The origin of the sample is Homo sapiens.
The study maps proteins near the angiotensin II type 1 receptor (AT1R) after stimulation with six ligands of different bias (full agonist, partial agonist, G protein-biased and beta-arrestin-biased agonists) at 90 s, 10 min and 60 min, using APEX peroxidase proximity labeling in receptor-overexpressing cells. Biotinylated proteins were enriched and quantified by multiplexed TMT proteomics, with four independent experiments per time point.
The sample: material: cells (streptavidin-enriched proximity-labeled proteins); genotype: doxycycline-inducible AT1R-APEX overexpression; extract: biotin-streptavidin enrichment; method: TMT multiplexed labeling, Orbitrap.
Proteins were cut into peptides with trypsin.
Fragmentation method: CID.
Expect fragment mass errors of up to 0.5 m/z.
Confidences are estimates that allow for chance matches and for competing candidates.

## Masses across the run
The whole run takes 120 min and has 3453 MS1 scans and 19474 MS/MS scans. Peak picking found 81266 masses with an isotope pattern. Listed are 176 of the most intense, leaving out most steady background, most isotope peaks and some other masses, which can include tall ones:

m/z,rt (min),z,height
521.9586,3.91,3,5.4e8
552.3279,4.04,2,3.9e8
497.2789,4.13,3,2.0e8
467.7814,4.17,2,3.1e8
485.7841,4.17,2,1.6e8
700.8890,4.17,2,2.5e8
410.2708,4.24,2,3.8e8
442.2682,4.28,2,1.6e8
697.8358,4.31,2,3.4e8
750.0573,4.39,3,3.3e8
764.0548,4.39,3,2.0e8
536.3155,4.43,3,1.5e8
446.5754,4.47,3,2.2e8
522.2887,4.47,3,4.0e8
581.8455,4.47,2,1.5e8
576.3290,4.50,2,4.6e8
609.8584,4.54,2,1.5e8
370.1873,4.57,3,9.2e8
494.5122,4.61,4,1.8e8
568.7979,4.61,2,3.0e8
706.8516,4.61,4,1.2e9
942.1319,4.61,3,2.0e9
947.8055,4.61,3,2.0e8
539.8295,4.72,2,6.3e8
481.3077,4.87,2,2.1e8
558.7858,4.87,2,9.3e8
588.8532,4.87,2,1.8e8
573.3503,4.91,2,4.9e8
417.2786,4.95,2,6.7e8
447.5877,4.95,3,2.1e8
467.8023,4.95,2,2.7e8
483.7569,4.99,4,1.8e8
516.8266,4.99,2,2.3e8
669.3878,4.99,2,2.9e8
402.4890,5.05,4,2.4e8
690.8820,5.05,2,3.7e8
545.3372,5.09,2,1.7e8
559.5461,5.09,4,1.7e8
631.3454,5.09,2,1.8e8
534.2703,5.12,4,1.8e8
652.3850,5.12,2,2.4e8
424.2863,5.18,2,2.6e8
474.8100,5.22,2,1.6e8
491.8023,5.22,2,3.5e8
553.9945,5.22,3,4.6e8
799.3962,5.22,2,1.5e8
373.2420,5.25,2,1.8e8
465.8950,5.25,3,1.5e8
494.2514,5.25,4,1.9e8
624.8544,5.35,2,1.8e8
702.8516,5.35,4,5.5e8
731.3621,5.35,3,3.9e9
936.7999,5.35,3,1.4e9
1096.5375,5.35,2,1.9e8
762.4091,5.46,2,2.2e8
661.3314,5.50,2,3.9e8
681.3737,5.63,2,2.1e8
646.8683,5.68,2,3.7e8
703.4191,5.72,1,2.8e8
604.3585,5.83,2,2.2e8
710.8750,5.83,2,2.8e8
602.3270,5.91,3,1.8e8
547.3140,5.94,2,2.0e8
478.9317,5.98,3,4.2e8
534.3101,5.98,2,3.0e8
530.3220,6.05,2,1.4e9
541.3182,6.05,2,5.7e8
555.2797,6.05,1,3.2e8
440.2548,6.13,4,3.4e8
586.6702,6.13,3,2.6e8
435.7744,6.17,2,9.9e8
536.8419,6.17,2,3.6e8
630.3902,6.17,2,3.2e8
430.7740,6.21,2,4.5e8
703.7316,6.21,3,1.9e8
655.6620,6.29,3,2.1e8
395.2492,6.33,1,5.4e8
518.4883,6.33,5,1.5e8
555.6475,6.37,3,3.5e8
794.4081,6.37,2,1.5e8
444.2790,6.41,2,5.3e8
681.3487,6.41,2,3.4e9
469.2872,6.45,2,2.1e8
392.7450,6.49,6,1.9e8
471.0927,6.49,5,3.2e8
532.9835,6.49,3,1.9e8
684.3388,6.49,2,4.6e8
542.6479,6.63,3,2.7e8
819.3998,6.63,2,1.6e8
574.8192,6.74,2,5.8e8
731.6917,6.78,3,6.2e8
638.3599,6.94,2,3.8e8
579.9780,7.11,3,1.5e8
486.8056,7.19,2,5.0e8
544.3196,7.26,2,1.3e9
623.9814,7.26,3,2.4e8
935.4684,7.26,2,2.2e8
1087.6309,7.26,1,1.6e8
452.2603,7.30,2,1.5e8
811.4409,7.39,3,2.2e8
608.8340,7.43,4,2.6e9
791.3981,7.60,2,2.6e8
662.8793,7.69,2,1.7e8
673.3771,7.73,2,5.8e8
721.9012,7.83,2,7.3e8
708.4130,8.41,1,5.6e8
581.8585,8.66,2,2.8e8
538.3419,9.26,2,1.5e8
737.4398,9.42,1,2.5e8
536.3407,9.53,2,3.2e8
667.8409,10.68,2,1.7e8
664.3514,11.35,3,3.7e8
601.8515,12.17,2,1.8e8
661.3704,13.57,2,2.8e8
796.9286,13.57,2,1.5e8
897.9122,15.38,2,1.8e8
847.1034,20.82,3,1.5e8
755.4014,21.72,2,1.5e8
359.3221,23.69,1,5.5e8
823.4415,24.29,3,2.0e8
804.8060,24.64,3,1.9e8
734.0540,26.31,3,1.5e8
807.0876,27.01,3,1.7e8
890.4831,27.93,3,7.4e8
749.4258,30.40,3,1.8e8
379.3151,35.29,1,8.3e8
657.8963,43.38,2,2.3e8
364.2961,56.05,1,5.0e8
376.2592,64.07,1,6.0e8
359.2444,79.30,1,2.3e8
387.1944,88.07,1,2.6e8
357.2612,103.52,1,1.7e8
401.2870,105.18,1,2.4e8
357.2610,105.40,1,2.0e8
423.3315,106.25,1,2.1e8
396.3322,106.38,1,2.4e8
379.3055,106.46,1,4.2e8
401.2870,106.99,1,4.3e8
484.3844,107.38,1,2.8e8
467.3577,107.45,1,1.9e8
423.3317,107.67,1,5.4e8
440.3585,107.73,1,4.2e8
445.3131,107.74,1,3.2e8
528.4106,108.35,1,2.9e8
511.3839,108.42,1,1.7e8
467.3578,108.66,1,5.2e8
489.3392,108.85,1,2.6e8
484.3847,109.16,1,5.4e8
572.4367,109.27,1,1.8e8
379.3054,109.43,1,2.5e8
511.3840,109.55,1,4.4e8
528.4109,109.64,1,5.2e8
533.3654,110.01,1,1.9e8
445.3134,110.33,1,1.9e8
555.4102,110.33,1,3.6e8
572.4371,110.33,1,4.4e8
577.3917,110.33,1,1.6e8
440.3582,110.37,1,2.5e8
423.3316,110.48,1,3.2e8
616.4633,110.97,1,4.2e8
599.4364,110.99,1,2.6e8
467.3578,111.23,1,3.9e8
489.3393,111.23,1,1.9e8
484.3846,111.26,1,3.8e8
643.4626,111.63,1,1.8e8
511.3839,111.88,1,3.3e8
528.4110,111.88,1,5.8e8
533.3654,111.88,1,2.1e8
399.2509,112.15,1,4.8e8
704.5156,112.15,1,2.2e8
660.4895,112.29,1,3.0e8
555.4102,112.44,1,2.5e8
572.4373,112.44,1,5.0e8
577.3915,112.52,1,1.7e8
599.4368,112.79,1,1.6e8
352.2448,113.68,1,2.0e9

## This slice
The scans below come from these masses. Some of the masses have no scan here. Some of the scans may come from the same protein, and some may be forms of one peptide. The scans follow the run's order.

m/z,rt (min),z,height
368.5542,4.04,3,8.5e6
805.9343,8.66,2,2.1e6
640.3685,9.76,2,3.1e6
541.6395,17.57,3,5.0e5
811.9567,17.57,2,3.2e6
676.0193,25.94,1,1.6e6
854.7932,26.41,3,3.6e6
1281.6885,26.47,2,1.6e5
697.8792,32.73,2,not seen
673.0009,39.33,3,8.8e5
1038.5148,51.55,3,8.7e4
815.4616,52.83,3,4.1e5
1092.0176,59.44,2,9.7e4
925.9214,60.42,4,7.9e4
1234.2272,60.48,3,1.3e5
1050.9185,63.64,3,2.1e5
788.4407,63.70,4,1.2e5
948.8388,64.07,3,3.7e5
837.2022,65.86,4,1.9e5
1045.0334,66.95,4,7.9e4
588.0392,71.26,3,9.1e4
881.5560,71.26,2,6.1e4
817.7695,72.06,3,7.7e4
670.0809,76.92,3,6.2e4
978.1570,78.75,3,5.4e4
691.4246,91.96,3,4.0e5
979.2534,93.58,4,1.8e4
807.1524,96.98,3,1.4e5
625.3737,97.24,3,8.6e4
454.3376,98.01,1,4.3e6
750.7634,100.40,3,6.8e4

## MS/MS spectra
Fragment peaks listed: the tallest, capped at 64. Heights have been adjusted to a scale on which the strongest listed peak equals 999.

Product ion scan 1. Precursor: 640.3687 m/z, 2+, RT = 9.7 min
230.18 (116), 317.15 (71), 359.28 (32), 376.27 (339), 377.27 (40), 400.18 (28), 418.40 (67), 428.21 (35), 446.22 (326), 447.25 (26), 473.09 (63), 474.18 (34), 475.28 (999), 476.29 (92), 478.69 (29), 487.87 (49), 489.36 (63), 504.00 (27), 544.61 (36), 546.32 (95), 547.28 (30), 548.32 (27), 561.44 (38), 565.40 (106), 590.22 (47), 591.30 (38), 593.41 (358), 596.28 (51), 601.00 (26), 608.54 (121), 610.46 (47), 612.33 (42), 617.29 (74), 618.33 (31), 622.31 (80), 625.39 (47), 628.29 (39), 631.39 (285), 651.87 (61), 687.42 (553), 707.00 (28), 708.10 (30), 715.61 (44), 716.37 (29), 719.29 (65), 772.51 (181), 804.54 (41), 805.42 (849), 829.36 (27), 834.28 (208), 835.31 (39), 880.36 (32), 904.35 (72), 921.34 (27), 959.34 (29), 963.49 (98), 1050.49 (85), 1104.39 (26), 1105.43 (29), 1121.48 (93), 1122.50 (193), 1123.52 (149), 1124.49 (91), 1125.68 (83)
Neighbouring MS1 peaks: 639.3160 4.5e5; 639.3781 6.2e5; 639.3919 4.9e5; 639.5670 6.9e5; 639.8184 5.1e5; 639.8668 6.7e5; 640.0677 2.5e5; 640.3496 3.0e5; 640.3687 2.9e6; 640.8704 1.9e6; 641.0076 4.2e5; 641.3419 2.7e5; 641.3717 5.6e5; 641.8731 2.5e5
Proposed peptide: [+229.1629]-SEFPDVK[+229.1629] [confident, 99%]
From: Signal peptide peptidase-like 2A (SPPL2A, Q8TCT8)
Fragment matches: 376.27 y1, 475.28 y2, 590.22 y3, 687.42 y4, 834.28 y5, 963.49 y6, 317.15 b1, 446.22 b2, 593.41 b3, 805.42 b5, 904.35 b6, 359.28 y1-NH3, 428.21 b2-H2O, 565.40 a3, 631.39 p-H2O 2+, 377.27 y1 isotope, 447.25 b2 isotope, 476.29 y2 isotope, 835.31 y5 isotope

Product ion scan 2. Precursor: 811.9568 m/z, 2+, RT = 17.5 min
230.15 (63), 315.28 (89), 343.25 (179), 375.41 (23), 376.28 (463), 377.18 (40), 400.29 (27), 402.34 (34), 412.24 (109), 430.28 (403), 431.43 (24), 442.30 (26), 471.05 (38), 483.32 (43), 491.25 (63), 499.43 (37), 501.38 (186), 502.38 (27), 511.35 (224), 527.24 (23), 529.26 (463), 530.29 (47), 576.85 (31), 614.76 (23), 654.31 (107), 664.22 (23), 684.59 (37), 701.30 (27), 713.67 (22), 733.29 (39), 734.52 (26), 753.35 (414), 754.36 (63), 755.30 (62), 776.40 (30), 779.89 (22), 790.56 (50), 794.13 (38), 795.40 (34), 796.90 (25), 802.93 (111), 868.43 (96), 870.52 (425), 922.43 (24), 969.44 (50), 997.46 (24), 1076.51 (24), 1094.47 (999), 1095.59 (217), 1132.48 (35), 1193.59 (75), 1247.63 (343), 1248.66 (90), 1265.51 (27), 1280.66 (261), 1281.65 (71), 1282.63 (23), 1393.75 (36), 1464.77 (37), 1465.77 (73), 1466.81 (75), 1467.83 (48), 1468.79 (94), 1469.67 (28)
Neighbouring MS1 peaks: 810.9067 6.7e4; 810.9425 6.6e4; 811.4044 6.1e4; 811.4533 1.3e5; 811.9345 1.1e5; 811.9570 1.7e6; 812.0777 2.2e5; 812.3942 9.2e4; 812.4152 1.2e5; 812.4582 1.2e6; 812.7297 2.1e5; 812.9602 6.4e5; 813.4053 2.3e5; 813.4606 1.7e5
Proposed peptide: [+229.1629]-ISVPEDVYDK[+229.1629] [confident, 99%]
From: Acetyl-CoA carboxylase 2 (ACACB, O00763)
Fragment matches: 376.28 y1, 491.25 y2, 654.31 y3, 753.35 y4, 868.43 y5, 997.46 y6, 1094.47 y7, 1193.59 y8, 1280.66 y9, 343.25 b1, 430.28 b2, 529.26 b3, 870.52 b6, 969.44 b7, 1132.48 b8, 1247.63 b9, 1076.51 y7-H2O, 412.24 b2-H2O, 511.35 b3-H2O, 315.28 a1, 402.34 a2, 501.38 a3, 802.93 p-H2O 2+, 377.18 y1 isotope, 431.43 b2 isotope, 530.29 b3 isotope, 754.36 y4 isotope, 1095.59 y7 isotope, 1248.66 b9 isotope, 1281.65 y9 isotope

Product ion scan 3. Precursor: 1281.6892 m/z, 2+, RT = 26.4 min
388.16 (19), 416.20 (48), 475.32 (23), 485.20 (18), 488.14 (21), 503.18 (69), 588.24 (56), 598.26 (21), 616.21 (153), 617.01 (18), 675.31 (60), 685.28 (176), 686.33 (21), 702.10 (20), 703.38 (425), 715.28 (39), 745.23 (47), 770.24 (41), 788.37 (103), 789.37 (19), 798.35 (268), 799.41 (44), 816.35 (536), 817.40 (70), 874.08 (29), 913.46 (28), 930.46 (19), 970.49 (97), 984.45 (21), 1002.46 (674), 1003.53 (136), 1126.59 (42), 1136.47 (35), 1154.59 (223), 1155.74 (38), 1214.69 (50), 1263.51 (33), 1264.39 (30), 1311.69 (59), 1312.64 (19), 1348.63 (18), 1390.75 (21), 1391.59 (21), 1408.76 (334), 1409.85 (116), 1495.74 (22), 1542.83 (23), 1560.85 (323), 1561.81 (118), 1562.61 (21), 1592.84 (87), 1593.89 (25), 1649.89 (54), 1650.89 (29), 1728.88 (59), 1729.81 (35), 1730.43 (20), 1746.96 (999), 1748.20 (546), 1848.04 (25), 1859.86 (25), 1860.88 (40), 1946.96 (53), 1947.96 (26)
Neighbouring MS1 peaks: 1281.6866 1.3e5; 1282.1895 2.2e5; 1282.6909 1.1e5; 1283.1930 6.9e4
Proposed peptide: [+229.1629]-GESLSLPGPSPPPDGTEQVIISR [confident, 99%]
From: Protein Niban 1 (NIBAN1, Q9BZQ8)
Fragment matches: 1002.46 y9, 1214.69 y11, 1311.69 y12, 1408.76 y13, 1495.74 y14, 1592.84 y15, 1649.89 y16, 1746.96 y17, 874.08 y17 2+, 1859.86 y18, 1946.96 y19, 416.20 b2, 503.18 b3, 616.21 b4, 703.38 b5, 816.35 b6, 913.46 b7, 970.49 b8, 1154.59 b10, 1348.63 b12, 1560.85 b14, 1848.04 b17, 984.45 y9-H2O, 1390.75 y13-H2O, 1728.88 y17-H2O, 485.20 b3-H2O, 598.26 b4-H2O, 685.28 b5-H2O, 798.35 b6-H2O, 1136.47 b10-H2O, 1542.83 b14-H2O, 388.16 a2, 475.32 a3, 588.24 a4, 675.31 a5, 1126.59 a10, 817.40 b6 isotope, 1003.53 y9 isotope, 1155.74 b10 isotope, 1312.64 y12 isotope, 1391.59 y13-H2O isotope, 1409.85 y13 isotope, 1561.81 b14 isotope, 1593.89 y15 isotope, 1650.89 y16 isotope

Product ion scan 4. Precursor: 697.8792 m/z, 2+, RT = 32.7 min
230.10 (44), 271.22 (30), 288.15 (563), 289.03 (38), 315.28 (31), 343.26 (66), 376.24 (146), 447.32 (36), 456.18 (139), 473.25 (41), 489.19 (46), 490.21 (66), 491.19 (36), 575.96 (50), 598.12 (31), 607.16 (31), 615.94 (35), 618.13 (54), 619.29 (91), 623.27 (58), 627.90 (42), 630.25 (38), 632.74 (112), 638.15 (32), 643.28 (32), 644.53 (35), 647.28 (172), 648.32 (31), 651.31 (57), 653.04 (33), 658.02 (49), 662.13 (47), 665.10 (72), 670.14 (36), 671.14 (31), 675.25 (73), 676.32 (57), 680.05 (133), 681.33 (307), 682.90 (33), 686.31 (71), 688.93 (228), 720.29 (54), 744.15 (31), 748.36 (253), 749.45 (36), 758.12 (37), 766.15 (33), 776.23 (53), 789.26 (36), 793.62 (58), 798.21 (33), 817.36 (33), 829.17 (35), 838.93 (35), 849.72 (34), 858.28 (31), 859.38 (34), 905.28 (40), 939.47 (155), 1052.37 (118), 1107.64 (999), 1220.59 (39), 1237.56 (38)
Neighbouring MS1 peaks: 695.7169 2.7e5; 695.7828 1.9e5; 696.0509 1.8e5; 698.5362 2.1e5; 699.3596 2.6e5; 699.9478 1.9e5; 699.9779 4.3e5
Proposed peptide: [+229.1629]-IFEEPFDIR [confident, 99%]
From: ATP-dependent 6-phosphofructokinase, platelet type (PFKP, Q01813)
Fragment matches: 288.15 y2, 647.28 y5, 776.23 y6, 905.28 y7, 1052.37 y8, 343.26 b1, 490.21 b2, 619.29 b3, 748.36 b4, 1107.64 b7, 1220.59 b8, 630.25 y5-NH3, 688.93 p-H2O 2+, 648.32 y5 isotope, 749.45 b4 isotope

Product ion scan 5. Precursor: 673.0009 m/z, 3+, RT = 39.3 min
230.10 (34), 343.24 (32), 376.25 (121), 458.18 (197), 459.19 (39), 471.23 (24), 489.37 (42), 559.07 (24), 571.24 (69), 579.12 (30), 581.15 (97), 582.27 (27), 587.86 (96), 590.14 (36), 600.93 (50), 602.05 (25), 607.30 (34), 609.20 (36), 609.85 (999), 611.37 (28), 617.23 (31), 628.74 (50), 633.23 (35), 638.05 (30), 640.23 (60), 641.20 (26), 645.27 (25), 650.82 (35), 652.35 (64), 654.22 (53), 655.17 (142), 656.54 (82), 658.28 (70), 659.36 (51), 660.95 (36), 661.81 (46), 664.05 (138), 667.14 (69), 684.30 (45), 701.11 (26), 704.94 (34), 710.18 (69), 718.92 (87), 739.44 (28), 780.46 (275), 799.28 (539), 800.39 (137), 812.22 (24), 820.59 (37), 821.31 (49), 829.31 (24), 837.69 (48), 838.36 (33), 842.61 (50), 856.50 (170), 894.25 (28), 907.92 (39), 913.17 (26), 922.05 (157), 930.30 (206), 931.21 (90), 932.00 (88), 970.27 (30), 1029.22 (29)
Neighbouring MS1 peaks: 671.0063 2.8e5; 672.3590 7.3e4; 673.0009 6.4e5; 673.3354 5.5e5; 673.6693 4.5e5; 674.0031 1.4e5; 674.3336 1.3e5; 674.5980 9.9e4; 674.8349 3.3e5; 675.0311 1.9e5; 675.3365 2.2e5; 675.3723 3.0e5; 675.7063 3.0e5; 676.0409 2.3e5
Proposed peptide: [+229.1629]-LDILDTAGQEEFGAMR plus a sodium ion in place of a proton (+21.982 Da), site not determined [probable, 90%]
From: Ras-related protein R-Ras (RRAS, P10301) (or a close relative)
Fragment matches: 581.15 y5, 710.18 y6, 559.07 y10 2+, 609.85 y11 2+, 780.46 y14 2+, 458.18 b2, 571.24 b3, 684.30 b4, 799.28 b5, 654.22 b10 2+, 718.92 b11 2+, 856.50 b14 2+, 922.05 b15 2+, 459.19 b2 isotope, 582.27 y5 isotope, 800.39 b5 isotope

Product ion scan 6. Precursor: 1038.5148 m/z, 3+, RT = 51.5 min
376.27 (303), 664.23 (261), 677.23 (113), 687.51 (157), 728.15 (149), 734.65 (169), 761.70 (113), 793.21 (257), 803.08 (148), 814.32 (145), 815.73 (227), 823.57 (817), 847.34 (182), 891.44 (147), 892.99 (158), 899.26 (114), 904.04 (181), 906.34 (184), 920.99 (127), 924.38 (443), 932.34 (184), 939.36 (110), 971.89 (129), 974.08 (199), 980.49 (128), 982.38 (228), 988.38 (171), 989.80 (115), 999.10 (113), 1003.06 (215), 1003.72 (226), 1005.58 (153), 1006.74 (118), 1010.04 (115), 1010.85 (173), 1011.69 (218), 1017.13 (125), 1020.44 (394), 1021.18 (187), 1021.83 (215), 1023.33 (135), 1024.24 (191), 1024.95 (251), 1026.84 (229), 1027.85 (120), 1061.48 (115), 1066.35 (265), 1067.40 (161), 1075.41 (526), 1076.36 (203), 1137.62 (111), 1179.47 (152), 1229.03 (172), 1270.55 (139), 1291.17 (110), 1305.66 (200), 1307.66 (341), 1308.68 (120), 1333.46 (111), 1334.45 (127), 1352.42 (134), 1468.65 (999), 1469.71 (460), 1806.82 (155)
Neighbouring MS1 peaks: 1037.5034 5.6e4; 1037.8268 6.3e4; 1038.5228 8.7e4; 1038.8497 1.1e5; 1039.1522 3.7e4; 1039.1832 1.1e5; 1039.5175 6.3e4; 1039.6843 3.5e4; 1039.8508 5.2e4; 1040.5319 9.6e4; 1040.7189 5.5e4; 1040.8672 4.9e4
Proposed peptide: [+229.1629]-LSEMLEEEDYPGAIQLC[+57.0215]LEC[+57.0215]QK[+229.1629] [confident, 99%]
From: Syndetin (VPS50, Q96JG6)
Fragment matches: 376.27 y1, 664.23 y3, 793.21 y4, 906.34 y5, 1066.35 y6, 1179.47 y7, 1307.66 y8, 823.57 y12 2+, 1026.84 y15 2+, 932.34 b6, 1061.48 b7, 1468.65 b10, 847.34 b13 2+, 1806.82 b14, 904.04 b14 2+, 1024.95 b16 2+, 1305.66 b20 2+ or b9, 1067.40 y6 isotope, 1308.68 y8 isotope, 1469.71 b10 isotope

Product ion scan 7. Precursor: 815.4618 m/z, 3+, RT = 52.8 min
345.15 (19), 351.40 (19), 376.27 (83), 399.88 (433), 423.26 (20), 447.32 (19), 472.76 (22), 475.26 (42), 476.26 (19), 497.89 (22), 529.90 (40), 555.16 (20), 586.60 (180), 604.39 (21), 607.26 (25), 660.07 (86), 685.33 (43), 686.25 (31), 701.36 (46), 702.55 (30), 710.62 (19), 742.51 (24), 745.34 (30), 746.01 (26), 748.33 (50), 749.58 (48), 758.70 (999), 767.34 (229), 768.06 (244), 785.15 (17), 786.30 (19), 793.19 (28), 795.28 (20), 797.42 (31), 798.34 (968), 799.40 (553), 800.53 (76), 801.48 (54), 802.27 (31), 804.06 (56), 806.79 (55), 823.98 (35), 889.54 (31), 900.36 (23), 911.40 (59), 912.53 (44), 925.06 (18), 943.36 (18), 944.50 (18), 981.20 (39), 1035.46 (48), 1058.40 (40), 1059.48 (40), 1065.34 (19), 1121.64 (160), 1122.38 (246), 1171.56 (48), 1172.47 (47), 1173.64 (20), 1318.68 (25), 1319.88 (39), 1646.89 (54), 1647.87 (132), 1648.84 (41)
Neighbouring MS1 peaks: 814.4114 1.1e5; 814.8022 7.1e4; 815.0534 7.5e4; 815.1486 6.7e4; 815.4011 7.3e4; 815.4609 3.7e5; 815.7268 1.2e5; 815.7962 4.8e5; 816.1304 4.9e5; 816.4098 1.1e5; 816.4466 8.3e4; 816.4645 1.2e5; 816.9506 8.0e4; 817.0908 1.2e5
Proposed peptide: [+229.1629]-SGLVVEEDLFNTLPPEVK[+229.1629] [confident, 99%]
From: Volume-regulated anion channel subunit LRRC8A (LRRC8A, Q8IWT6)
Fragment matches: 376.27 y1, 475.26 y2, 604.39 y3, 701.36 y4, 798.34 y5, 399.88 y5 2+, 911.40 y6, 685.33 b5, 1058.40 b8, 1171.56 b9, 586.60 b9 2+, 1318.68 b10, 660.07 b10 2+, 767.34 b12 2+, 1646.89 b13, 823.98 b13 2+, 742.51 y11-H2O 2+, 758.70 b12-H2O 2+, 799.40 y5 isotope, 912.53 y6 isotope

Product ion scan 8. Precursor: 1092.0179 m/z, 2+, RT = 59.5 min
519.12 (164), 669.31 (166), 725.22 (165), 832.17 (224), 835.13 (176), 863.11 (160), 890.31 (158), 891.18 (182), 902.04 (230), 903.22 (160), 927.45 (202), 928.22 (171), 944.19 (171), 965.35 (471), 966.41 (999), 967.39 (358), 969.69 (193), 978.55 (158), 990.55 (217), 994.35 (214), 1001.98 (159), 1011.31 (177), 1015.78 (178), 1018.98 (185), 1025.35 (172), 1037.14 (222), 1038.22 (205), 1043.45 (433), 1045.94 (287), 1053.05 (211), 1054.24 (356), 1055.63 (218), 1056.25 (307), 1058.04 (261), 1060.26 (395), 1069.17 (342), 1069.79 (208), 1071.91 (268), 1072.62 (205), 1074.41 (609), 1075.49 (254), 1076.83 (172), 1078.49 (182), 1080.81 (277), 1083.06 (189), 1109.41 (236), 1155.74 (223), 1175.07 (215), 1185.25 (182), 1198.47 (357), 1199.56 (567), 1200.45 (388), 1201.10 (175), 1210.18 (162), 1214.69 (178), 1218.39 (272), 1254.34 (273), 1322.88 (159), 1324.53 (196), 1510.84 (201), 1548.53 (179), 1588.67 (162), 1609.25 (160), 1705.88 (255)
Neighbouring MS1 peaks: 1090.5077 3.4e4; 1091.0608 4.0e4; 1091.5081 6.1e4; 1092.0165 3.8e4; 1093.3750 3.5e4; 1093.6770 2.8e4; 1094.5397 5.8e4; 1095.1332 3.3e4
Proposed peptide: no peptide assigned

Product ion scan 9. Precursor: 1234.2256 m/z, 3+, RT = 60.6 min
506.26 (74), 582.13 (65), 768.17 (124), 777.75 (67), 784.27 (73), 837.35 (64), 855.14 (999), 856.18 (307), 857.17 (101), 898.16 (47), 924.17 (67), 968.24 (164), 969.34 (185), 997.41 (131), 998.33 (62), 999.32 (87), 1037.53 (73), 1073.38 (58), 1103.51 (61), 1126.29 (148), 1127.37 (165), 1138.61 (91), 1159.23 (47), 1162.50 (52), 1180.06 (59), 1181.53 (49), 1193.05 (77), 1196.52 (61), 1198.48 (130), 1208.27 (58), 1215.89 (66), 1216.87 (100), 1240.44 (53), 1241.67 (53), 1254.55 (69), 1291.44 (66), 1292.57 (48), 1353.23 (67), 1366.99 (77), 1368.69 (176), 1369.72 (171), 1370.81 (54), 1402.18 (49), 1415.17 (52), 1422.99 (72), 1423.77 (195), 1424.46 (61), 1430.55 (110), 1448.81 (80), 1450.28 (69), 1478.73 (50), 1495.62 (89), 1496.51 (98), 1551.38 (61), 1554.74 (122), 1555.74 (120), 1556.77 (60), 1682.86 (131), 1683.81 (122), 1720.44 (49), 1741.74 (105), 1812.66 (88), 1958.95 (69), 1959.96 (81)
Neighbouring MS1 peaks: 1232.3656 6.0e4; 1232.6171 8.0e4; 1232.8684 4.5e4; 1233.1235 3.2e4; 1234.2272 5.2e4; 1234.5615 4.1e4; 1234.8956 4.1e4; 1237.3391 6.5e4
Proposed peptide: [+229.1629]-YIYDNVENQWQEFDMNQDGLISWDEYR with an M+1 precursor [probable, 90%]
From: Isoform 2 of Calumenin (CALU, O43852-2) (or a close relative)
Fragment matches: 582.13 y4, 768.17 y5, 855.14 y6, 968.24 y7, 1138.61 y9, 1495.62 y12, 1741.74 y14, 1073.38 y17 2+, 506.26 b2, 784.27 b4, 997.41 b6, 1126.29 b7, 1240.44 b8, 1368.69 b9, 1554.74 b10, 1682.86 b11, 1958.95 b13, 1037.53 b14 2+, 837.35 y6-H2O, 1478.73 y12-NH3, 969.34 a6, 856.18 y6 isotope, 998.33 b6 isotope, 1369.72 b9 isotope, 1496.51 y12 isotope, 1555.74 b10 isotope, 1683.81 b11 isotope, 1959.96 b13 isotope

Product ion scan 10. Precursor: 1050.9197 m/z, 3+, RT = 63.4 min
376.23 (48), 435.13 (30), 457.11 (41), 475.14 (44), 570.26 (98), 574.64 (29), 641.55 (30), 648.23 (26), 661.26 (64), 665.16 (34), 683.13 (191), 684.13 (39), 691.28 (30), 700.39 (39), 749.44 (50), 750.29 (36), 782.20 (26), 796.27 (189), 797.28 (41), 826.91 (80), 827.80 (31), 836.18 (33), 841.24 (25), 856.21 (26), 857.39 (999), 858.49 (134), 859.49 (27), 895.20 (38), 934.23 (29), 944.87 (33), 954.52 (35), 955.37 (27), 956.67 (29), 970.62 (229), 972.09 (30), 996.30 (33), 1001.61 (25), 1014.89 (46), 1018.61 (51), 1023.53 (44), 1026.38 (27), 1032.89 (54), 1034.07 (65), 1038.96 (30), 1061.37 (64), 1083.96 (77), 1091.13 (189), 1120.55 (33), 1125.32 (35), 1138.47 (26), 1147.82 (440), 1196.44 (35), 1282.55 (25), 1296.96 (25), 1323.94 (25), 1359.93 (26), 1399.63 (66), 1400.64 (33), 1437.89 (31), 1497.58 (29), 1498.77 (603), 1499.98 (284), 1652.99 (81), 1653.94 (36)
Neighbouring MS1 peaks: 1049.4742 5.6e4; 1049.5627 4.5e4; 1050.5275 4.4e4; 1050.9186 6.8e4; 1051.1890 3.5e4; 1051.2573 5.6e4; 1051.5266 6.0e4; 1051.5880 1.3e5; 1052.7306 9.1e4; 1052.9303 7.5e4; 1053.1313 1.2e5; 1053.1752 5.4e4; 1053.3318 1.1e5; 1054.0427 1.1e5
Proposed peptide: [+229.1629]-INISEDC[+57.0215]PQLVPTEEILIPVGEVK[+229.1629] [confident, 99%]
From: Plexin-A2 (PLXNA2, O75051)
Fragment matches: 376.23 y1, 475.14 y2, 661.26 y4, 857.39 y6, 970.62 y7, 1652.99 y13, 826.91 y13 2+, 457.11 b2, 570.26 b3, 1061.37 b7, 1399.63 b10, 1498.77 b11, 1091.13 b17 2+, 1147.82 b18 2+, 858.49 y6 isotope, 1400.64 b10 isotope, 1653.94 y13 isotope

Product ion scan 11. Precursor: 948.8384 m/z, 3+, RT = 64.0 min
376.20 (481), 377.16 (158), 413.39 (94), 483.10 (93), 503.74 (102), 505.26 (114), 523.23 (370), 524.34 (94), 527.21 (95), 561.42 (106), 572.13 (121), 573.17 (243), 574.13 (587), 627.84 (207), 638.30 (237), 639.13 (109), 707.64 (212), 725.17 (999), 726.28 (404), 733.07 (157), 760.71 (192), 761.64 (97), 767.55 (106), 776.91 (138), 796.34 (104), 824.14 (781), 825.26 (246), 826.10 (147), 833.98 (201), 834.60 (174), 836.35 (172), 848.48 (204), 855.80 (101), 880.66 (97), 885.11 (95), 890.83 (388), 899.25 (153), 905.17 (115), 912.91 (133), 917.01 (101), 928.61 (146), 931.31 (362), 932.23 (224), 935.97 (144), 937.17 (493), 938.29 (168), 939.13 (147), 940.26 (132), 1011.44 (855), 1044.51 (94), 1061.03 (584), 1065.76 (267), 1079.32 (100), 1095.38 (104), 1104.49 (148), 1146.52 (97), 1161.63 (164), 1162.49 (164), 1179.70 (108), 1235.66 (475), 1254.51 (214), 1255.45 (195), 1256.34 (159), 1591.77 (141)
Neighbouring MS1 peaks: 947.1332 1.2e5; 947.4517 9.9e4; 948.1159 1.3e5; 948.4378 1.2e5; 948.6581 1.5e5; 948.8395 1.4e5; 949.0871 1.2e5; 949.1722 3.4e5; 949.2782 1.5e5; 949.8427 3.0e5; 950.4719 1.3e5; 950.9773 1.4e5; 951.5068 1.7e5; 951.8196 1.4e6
Proposed peptide: [+229.1629]-ASDHEGLLSDPLSDLQLVSDFK[+229.1629] [confident, 99%]
From: Rab11 family-interacting protein 1 (RAB11FIP1, Q6WKZ4)
Fragment matches: 376.20 y1, 523.23 y2, 638.30 y3, 725.17 y4, 824.14 y5, 937.17 y6, 1065.76 y7, 796.34 y12 2+, 1254.51 b10, 627.84 b10 2+, 733.07 b12 2+, 833.98 b14 2+, 890.83 b15 2+, 1011.44 b17 2+, 1061.03 b18 2+, 1104.49 b19 2+, 505.26 y2-H2O, 767.55 b13-H2O 2+, 1161.63 b20 2+ or y8-NH3, 377.16 y1 isotope, 524.34 y2 isotope, 639.13 y3 isotope, 726.28 y4 isotope, 825.26 y5 isotope, 938.29 y6 isotope, 1255.45 b10 isotope

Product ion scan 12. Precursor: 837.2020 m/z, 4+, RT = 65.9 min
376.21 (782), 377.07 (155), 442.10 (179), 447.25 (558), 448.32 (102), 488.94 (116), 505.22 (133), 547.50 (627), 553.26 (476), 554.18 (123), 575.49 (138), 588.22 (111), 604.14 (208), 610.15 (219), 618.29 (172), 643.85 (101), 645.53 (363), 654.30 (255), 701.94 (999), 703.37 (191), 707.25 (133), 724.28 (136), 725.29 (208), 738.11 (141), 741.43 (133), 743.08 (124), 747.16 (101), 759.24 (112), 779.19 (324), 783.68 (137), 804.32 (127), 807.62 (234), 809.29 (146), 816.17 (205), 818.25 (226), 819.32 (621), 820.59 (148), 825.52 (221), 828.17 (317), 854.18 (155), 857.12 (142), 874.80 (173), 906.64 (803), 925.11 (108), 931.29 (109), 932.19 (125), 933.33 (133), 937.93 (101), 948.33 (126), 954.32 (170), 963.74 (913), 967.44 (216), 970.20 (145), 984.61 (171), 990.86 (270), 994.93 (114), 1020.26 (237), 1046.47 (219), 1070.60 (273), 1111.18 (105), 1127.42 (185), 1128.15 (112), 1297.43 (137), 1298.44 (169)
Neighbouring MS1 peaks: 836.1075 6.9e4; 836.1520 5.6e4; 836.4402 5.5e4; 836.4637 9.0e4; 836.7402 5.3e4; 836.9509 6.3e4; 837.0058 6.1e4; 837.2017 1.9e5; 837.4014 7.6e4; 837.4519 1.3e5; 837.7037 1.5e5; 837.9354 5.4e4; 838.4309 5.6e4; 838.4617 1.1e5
Proposed peptide: [+229.1629]-LPIPESQVITINPELPVEEAAEDYAK[+229.1629] with a sodium ion in place of a proton (+21.982 Da) (unlocalised) [probable, 90%]
From: 6-phosphogluconolactonase (PGLS, O95336)
Fragment matches: 376.21 y1, 447.25 y2, 610.15 y3, 725.29 y4, 906.64 y14 2+, 963.74 y15 2+, 1070.60 y17 2+, 553.26 b3, 1046.47 b17 2+, 1111.18 b18 2+, 707.25 y4-H2O, 377.07 y1 isotope, 448.32 y2 isotope, 554.18 b3 isotope

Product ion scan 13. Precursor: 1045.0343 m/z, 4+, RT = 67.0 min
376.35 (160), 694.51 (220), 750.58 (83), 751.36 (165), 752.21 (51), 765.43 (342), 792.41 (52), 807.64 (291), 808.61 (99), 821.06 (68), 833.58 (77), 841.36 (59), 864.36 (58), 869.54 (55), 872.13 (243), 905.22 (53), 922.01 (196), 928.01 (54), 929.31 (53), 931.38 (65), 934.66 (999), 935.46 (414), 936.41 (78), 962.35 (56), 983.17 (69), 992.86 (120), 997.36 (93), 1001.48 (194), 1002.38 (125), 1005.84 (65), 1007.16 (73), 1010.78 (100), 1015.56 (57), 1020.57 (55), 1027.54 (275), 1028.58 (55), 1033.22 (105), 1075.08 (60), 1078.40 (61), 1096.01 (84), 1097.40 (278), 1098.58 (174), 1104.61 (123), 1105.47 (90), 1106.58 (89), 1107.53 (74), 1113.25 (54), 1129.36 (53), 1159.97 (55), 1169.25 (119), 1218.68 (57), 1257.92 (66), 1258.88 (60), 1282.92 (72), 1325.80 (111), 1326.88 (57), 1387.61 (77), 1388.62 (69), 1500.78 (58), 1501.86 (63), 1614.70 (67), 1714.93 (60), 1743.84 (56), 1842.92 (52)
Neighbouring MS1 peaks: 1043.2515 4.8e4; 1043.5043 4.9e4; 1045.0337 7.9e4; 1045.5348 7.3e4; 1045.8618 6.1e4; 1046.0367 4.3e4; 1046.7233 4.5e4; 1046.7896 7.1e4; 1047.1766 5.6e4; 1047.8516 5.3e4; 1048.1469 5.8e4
Proposed peptide: [+229.1629]-EFFVDDFEELLEVQQPDPNQPK[+229.1629]PEGSETSVLR [probable, 90%]
From: Disco-interacting protein 2 homolog A (DIP2A, Q14689)
Fragment matches: 765.43 y12 2+, 934.66 y15 2+, 1282.92 y21 2+, 1129.36 b7, 1387.61 b9, 1500.78 b10, 807.64 b11 2+, 872.13 b12 2+, 983.17 y16-H2O 2+, 1714.93 a12, 694.51 b9 2+ or y17 3+, 1096.01 y18-H2O 2+ or y18-NH3 2+, 1104.61 y18 2+ or y27 3+, 1388.62 b9 isotope, 1501.86 b10 isotope

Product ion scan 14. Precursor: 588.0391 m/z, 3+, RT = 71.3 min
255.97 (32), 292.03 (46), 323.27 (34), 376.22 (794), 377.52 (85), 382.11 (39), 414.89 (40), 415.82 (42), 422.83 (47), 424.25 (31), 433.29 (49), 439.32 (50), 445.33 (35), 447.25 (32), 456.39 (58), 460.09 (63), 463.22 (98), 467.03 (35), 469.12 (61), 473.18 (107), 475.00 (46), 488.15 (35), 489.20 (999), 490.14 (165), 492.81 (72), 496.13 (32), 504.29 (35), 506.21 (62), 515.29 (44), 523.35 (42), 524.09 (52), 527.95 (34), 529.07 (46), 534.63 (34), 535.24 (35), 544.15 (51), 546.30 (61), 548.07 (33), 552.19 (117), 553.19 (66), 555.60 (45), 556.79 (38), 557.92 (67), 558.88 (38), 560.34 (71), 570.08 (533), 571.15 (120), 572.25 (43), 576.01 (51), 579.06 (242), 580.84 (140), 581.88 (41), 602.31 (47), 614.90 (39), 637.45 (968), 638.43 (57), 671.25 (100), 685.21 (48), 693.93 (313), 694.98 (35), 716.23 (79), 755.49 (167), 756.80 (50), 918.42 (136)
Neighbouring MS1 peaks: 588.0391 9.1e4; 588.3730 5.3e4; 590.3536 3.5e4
Proposed peptide: [+229.1629]-LIWLYQNLIK[+229.1629] [confident, 99%]
From: Ubiquitin-protein ligase E3C (UBE3C, Q15386)
Fragment matches: 376.22 y1, 489.20 y2, 602.31 y3, 716.23 y4, 755.49 b4, 918.42 b5, 580.84 b7 2+, 637.45 b8 2+, 693.93 b9 2+, 552.19 y7-NH3 2+ or y7-H2O 2+, 490.14 y2 isotope

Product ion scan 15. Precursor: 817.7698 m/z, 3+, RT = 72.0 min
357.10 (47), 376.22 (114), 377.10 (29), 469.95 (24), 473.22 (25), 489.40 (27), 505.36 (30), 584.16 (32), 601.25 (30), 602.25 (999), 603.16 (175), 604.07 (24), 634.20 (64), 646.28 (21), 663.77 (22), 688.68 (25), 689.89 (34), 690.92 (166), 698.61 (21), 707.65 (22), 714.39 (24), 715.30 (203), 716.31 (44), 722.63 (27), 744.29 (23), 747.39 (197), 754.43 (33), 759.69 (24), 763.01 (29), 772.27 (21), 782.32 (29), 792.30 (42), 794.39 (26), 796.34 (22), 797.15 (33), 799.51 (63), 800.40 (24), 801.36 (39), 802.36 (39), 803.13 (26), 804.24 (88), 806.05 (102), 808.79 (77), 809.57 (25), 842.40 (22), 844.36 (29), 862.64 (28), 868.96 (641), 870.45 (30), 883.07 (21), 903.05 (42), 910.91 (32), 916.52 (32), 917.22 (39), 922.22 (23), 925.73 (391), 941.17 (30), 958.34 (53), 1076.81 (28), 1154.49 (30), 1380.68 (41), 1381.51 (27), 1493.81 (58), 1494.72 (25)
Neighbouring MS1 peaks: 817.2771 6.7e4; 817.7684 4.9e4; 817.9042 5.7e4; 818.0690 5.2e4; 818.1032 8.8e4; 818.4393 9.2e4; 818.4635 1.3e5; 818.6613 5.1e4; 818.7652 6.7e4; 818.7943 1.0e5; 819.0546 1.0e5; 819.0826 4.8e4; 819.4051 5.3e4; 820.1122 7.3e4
Proposed peptide: [+229.1629]-C[+57.0215]EMLFEDLLLNEIPEK[+229.1629] [confident, 99%]
From: Protein odr-4 homolog (ODR4, Q5SWX8)
Fragment matches: 376.22 y1, 505.36 y2, 602.25 y3, 715.30 y4, 844.36 y5, 1154.49 b7, 634.20 b8 2+, 1380.68 b9, 690.92 b9 2+, 1493.81 b10, 747.39 b10 2+, 804.24 b11 2+, 868.96 b12 2+, 925.73 b13 2+, 377.10 y1 isotope, 603.16 y3 isotope, 716.31 y4 isotope, 1381.51 b9 isotope, 1494.72 b10 isotope

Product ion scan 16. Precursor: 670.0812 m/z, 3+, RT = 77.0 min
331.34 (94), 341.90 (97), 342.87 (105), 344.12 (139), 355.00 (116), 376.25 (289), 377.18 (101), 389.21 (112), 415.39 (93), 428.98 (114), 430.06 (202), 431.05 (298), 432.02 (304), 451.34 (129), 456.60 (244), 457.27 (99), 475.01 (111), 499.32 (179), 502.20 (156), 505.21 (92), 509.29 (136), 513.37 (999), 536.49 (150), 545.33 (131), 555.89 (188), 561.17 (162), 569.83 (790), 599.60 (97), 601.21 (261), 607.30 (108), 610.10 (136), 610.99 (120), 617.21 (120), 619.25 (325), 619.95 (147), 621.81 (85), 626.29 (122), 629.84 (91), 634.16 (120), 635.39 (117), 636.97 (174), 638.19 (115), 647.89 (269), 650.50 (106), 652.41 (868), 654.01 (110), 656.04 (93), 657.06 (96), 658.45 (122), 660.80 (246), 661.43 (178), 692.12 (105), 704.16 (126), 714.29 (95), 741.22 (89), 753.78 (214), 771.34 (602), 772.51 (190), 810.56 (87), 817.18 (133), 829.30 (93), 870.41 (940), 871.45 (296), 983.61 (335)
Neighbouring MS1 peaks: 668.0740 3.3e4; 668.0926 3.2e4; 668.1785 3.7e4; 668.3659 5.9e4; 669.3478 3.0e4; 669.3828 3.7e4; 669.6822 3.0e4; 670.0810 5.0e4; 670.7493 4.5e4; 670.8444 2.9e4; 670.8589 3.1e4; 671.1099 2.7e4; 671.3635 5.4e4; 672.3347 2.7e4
Proposed peptide: [+229.1629]-GLHFNNLIVGLVLLTR [confident, 99%]
From: Ubiquitin carboxyl-terminal hydrolase 32 (USP32, Q8NFA0)
Fragment matches: 389.21 y3, 502.20 y4, 601.21 y5, 714.29 y6, 771.34 y7, 870.41 y8, 983.61 y9, 456.60 b6 2+, 513.37 b7 2+, 569.83 b8 2+, 619.25 b9 2+, 647.89 b10 2+, 753.78 b12 2+, 810.56 b13 2+, 772.51 y7 isotope, 871.45 y8 isotope

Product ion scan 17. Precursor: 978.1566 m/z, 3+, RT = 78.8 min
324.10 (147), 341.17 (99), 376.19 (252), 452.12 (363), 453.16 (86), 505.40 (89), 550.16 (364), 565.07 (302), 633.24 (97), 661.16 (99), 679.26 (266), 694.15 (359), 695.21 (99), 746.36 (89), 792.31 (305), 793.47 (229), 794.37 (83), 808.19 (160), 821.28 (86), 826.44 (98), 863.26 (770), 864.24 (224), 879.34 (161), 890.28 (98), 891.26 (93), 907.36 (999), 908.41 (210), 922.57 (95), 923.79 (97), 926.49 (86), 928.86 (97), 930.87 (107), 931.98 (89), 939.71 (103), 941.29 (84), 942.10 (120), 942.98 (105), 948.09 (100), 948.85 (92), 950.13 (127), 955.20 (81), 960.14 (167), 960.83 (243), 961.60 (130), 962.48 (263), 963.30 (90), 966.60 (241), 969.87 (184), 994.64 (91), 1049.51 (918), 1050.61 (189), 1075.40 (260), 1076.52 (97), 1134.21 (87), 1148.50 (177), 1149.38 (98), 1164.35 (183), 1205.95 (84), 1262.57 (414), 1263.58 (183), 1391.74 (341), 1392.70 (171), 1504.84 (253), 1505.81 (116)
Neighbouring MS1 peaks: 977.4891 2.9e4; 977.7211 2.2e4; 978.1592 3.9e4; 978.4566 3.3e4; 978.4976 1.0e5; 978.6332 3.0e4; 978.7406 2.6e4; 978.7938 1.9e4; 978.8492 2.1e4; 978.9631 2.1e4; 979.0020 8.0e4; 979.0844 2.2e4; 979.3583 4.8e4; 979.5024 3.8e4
Proposed peptide: no peptide assigned

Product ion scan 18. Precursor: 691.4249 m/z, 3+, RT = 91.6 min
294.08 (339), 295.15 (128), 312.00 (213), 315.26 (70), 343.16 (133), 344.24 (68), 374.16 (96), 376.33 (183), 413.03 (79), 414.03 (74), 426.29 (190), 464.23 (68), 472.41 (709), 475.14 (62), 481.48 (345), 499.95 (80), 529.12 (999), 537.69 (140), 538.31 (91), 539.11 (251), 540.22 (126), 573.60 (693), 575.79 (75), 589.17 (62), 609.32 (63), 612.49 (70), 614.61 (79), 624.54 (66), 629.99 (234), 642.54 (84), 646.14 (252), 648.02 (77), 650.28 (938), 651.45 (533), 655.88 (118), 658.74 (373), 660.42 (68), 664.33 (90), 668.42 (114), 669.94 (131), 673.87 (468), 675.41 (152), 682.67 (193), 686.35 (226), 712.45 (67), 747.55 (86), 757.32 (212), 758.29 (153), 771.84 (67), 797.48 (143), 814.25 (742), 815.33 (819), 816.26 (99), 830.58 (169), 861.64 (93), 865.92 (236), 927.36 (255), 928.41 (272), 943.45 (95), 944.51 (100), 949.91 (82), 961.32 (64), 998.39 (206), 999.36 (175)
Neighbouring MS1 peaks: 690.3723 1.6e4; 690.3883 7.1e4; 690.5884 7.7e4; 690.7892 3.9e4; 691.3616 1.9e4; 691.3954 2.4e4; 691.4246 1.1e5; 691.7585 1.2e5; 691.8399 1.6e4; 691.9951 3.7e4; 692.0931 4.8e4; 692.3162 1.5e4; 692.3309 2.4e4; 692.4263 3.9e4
Proposed peptide: [+229.1629]-LPPLPLTLALGAFLNHR [confident, 99%]
From: Mitochondrial import receptor subunit TOM40 homolog (TOMM40, O96008)
Fragment matches: 312.00 y2, 539.11 y4, 686.35 y5, 757.32 y6, 814.25 y7, 927.36 y8, 464.23 y8 2+, 998.39 y9, 499.95 y9 2+, 343.16 b1, 650.28 b4, 537.69 b8 2+, 573.60 b9 2+, 629.99 b10 2+, 658.74 b11 2+, 949.91 b16 2+, 294.08 y2-H2O, 943.45 b7-H2O, 315.26 a1

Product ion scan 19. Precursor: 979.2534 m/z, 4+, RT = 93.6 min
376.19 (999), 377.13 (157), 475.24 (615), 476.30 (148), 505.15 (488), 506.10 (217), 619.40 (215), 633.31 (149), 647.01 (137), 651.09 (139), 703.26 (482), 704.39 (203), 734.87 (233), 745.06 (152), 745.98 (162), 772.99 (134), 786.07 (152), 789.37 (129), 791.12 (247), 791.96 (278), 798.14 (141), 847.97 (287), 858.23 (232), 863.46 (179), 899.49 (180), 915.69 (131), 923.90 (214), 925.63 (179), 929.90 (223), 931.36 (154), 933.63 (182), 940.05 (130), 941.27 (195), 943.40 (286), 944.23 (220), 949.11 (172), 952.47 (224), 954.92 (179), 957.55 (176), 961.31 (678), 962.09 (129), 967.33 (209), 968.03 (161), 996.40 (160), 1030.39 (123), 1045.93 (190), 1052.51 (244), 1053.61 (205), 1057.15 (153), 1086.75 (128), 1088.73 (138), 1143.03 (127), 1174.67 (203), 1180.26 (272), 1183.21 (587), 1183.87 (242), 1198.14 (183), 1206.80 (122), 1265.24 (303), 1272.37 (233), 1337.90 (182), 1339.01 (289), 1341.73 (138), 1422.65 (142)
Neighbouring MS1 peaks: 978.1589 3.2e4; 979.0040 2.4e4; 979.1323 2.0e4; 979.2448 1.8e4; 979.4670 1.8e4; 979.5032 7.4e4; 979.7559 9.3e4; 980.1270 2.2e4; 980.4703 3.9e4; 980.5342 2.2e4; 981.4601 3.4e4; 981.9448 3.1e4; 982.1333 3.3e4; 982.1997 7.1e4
Proposed peptide: [+229.1629]-EQPSDPQAEQELINSIEQVYFSVDSFDIVK[+229.1629] with an M+1 precursor [possible, 60%]
From: Syndetin (VPS50, Q96JG6), if the peptide is right
Fragment matches: 376.19 y1, 475.24 y2, 703.26 y4, 1052.51 y7, 1183.21 b19 2+, 377.13 y1 isotope, 476.30 y2 isotope, 704.39 y4 isotope, 1053.61 y7 isotope

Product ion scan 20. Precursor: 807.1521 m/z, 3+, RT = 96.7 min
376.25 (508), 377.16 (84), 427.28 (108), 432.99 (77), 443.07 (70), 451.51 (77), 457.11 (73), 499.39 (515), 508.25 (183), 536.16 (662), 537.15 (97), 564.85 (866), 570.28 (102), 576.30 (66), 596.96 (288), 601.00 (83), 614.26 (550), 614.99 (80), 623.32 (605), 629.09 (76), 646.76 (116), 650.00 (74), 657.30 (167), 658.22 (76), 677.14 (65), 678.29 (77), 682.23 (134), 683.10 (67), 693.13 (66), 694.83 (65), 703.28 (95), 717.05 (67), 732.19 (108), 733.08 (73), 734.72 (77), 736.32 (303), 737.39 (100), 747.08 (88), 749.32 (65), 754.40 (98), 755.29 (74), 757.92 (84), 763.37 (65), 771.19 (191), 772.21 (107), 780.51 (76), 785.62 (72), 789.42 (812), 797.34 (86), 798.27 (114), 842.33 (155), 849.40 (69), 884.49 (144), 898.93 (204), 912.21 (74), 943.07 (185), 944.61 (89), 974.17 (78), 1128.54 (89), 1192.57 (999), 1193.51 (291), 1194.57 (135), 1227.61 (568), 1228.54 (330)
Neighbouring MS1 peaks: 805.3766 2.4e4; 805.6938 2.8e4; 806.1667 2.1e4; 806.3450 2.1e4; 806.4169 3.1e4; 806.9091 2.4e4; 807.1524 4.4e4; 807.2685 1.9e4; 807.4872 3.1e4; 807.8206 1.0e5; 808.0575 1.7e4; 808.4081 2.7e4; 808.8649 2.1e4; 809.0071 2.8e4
Proposed peptide: [+229.1629]-SAAATALSLLVPVFIISC[+57.0215]K[+229.1629] [probable, 90%]
From: Focadhesin (FOCAD, Q5VW36)
Fragment matches: 376.25 y1, 536.16 y2, 623.32 y3, 736.32 y4, 849.40 y5, 1192.57 y8, 596.96 y8 2+, 646.76 y9 2+, 508.25 b9 2+, 1128.54 b10, 564.85 b10 2+, 1227.61 b11, 614.26 b11 2+, 842.33 b15 2+, 898.93 b16 2+, 943.07 b17 2+, 797.34 b7-H2O, 884.49 b8-H2O, 499.39 b9-H2O 2+, 703.28 y10 2+ or b13-H2O 2+, 377.16 y1 isotope, 537.15 y2 isotope, 737.39 y4 isotope, 1193.51 y8 isotope, 1228.54 b11 isotope

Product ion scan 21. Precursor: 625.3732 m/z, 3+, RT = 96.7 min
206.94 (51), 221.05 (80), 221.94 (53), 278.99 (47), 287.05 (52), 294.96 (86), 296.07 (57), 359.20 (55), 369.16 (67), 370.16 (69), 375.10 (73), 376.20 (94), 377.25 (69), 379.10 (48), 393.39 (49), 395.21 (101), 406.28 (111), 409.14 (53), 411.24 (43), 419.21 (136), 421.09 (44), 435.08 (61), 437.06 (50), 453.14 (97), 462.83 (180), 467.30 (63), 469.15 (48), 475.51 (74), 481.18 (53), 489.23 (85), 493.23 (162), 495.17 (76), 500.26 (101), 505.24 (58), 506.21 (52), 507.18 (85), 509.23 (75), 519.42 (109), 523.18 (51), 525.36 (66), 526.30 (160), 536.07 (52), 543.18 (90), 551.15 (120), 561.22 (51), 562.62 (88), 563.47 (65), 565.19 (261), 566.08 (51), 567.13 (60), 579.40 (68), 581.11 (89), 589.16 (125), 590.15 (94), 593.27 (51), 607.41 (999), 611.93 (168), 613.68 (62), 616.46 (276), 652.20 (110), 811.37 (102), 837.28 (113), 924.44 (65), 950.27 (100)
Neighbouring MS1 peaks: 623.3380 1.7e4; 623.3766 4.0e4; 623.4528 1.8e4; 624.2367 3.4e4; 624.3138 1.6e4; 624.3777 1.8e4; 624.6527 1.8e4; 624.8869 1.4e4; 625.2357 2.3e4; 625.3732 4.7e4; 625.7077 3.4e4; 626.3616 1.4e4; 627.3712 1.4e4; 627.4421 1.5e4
Proposed peptide: [+229.1629]-NIIQLIINAYNSIR [probable, 90%]
From: Integrin beta-5 (ITGB5, P18084)
Fragment matches: 375.10 y3, 489.23 y4, 652.20 y5, 837.28 y7, 419.21 y7 2+, 950.27 y8, 589.16 y10 2+, 811.37 b5, 924.44 b6, 519.42 b7 2+, 611.93 b9 2+

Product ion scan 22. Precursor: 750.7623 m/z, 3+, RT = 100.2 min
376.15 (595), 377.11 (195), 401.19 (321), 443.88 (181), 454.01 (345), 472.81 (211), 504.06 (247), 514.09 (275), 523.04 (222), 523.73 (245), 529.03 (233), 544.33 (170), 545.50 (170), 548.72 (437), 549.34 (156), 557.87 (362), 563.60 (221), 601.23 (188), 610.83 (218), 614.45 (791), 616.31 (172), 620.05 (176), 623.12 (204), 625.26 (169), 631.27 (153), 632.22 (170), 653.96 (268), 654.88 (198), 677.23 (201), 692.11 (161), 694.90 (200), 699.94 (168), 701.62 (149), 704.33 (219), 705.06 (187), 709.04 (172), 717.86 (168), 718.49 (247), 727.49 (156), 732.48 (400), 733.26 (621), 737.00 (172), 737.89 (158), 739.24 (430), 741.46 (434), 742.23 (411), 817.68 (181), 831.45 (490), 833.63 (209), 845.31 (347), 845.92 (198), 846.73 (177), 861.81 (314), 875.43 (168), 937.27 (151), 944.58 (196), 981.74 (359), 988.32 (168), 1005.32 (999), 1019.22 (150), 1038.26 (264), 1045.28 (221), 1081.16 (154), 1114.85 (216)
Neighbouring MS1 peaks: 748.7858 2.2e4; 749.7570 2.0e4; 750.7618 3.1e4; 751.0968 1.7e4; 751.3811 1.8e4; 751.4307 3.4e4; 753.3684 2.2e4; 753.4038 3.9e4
Proposed peptide: [+229.1629]-VLYLLLTSIC[+57.0215]DNSQLLR [confident, 99%]
From: Nonsense-mediated mRNA decay factor SMG8 (SMG8, Q8ND04)
Fragment matches: 401.19 y3, 616.31 y5, 845.31 y7, 1005.32 y8, 653.96 y11 2+, 831.45 b5, 944.58 b6, 861.81 b13 2+, 981.74 b15 2+, 557.87 b8-H2O 2+, 614.45 b9-H2O 2+

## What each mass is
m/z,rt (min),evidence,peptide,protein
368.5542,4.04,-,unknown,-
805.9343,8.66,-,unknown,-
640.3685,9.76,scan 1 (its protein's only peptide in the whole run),[+229.1629]-SEFPDVK[+229.1629],SPPL2A (rests on one peptide)
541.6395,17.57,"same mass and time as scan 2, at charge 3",[+229.1629]-ISVPEDVYDK[+229.1629],ACACB
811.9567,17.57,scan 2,[+229.1629]-ISVPEDVYDK[+229.1629],ACACB
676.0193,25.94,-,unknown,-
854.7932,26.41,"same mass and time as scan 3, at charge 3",[+229.1629]-GESLSLPGPSPPPDGTEQVIISR,NIBAN1
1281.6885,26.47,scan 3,[+229.1629]-GESLSLPGPSPPPDGTEQVIISR,NIBAN1
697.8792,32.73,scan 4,[+229.1629]-IFEEPFDIR,PFKP
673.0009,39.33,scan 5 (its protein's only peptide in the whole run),[+229.1629]-LDILDTAGQEEFGAMR with a sodium ion in place of a proton (+21.982 Da) (unlocalised),RRAS (or a close relative) (rests on one peptide)
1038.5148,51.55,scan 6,[+229.1629]-LSEMLEEEDYPGAIQLC[+57.0215]LEC[+57.0215]QK[+229.1629],VPS50
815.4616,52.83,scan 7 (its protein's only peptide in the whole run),[+229.1629]-SGLVVEEDLFNTLPPEVK[+229.1629],LRRC8A (rests on one peptide)
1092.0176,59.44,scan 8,unknown,-
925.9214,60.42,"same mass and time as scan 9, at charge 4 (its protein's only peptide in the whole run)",[+229.1629]-YIYDNVENQWQEFDMNQDGLISWDEYR with an M+1 precursor,CALU (or a close relative) (rests on one peptide)
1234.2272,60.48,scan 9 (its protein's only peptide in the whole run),[+229.1629]-YIYDNVENQWQEFDMNQDGLISWDEYR with an M+1 precursor,CALU (or a close relative) (rests on one peptide)
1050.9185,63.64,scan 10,[+229.1629]-INISEDC[+57.0215]PQLVPTEEILIPVGEVK[+229.1629],PLXNA2
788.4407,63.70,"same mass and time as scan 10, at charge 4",[+229.1629]-INISEDC[+57.0215]PQLVPTEEILIPVGEVK[+229.1629],PLXNA2
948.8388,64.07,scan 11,[+229.1629]-ASDHEGLLSDPLSDLQLVSDFK[+229.1629],RAB11FIP1
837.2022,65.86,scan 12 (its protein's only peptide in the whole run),"[+229.1629]-LPIPESQVITINPELPVEEAAEDYAK[+229.1629], carrying a sodium ion in place of a proton (+21.982 Da) at an undetermined site",PGLS (rests on one peptide)
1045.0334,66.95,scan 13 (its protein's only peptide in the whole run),[+229.1629]-EFFVDDFEELLEVQQPDPNQPK[+229.1629]PEGSETSVLR,DIP2A (rests on one peptide)
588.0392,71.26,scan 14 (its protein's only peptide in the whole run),[+229.1629]-LIWLYQNLIK[+229.1629],UBE3C (rests on one peptide)
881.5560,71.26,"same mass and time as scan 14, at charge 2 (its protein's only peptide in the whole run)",[+229.1629]-LIWLYQNLIK[+229.1629],UBE3C (rests on one peptide)
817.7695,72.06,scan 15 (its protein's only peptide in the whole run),[+229.1629]-C[+57.0215]EMLFEDLLLNEIPEK[+229.1629],ODR4 (rests on one peptide)
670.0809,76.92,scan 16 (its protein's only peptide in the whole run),[+229.1629]-GLHFNNLIVGLVLLTR,USP32 (rests on one peptide)
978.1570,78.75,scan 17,unknown,-
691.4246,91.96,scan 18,[+229.1629]-LPPLPLTLALGAFLNHR,TOMM40
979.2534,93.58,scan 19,[+229.1629]-EQPSDPQAEQELINSIEQVYFSVDSFDIVK[+229.1629] with an M+1 precursor (uncertain),"VPS50, if the peptide is right"
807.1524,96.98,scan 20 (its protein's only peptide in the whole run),[+229.1629]-SAAATALSLLVPVFIISC[+57.0215]K[+229.1629],FOCAD (rests on one peptide)
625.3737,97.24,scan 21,[+229.1629]-NIIQLIINAYNSIR,ITGB5
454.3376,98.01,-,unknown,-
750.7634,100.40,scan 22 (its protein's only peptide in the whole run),[+229.1629]-VLYLLLTSIC[+57.0215]DNSQLLR,SMG8 (rests on one peptide)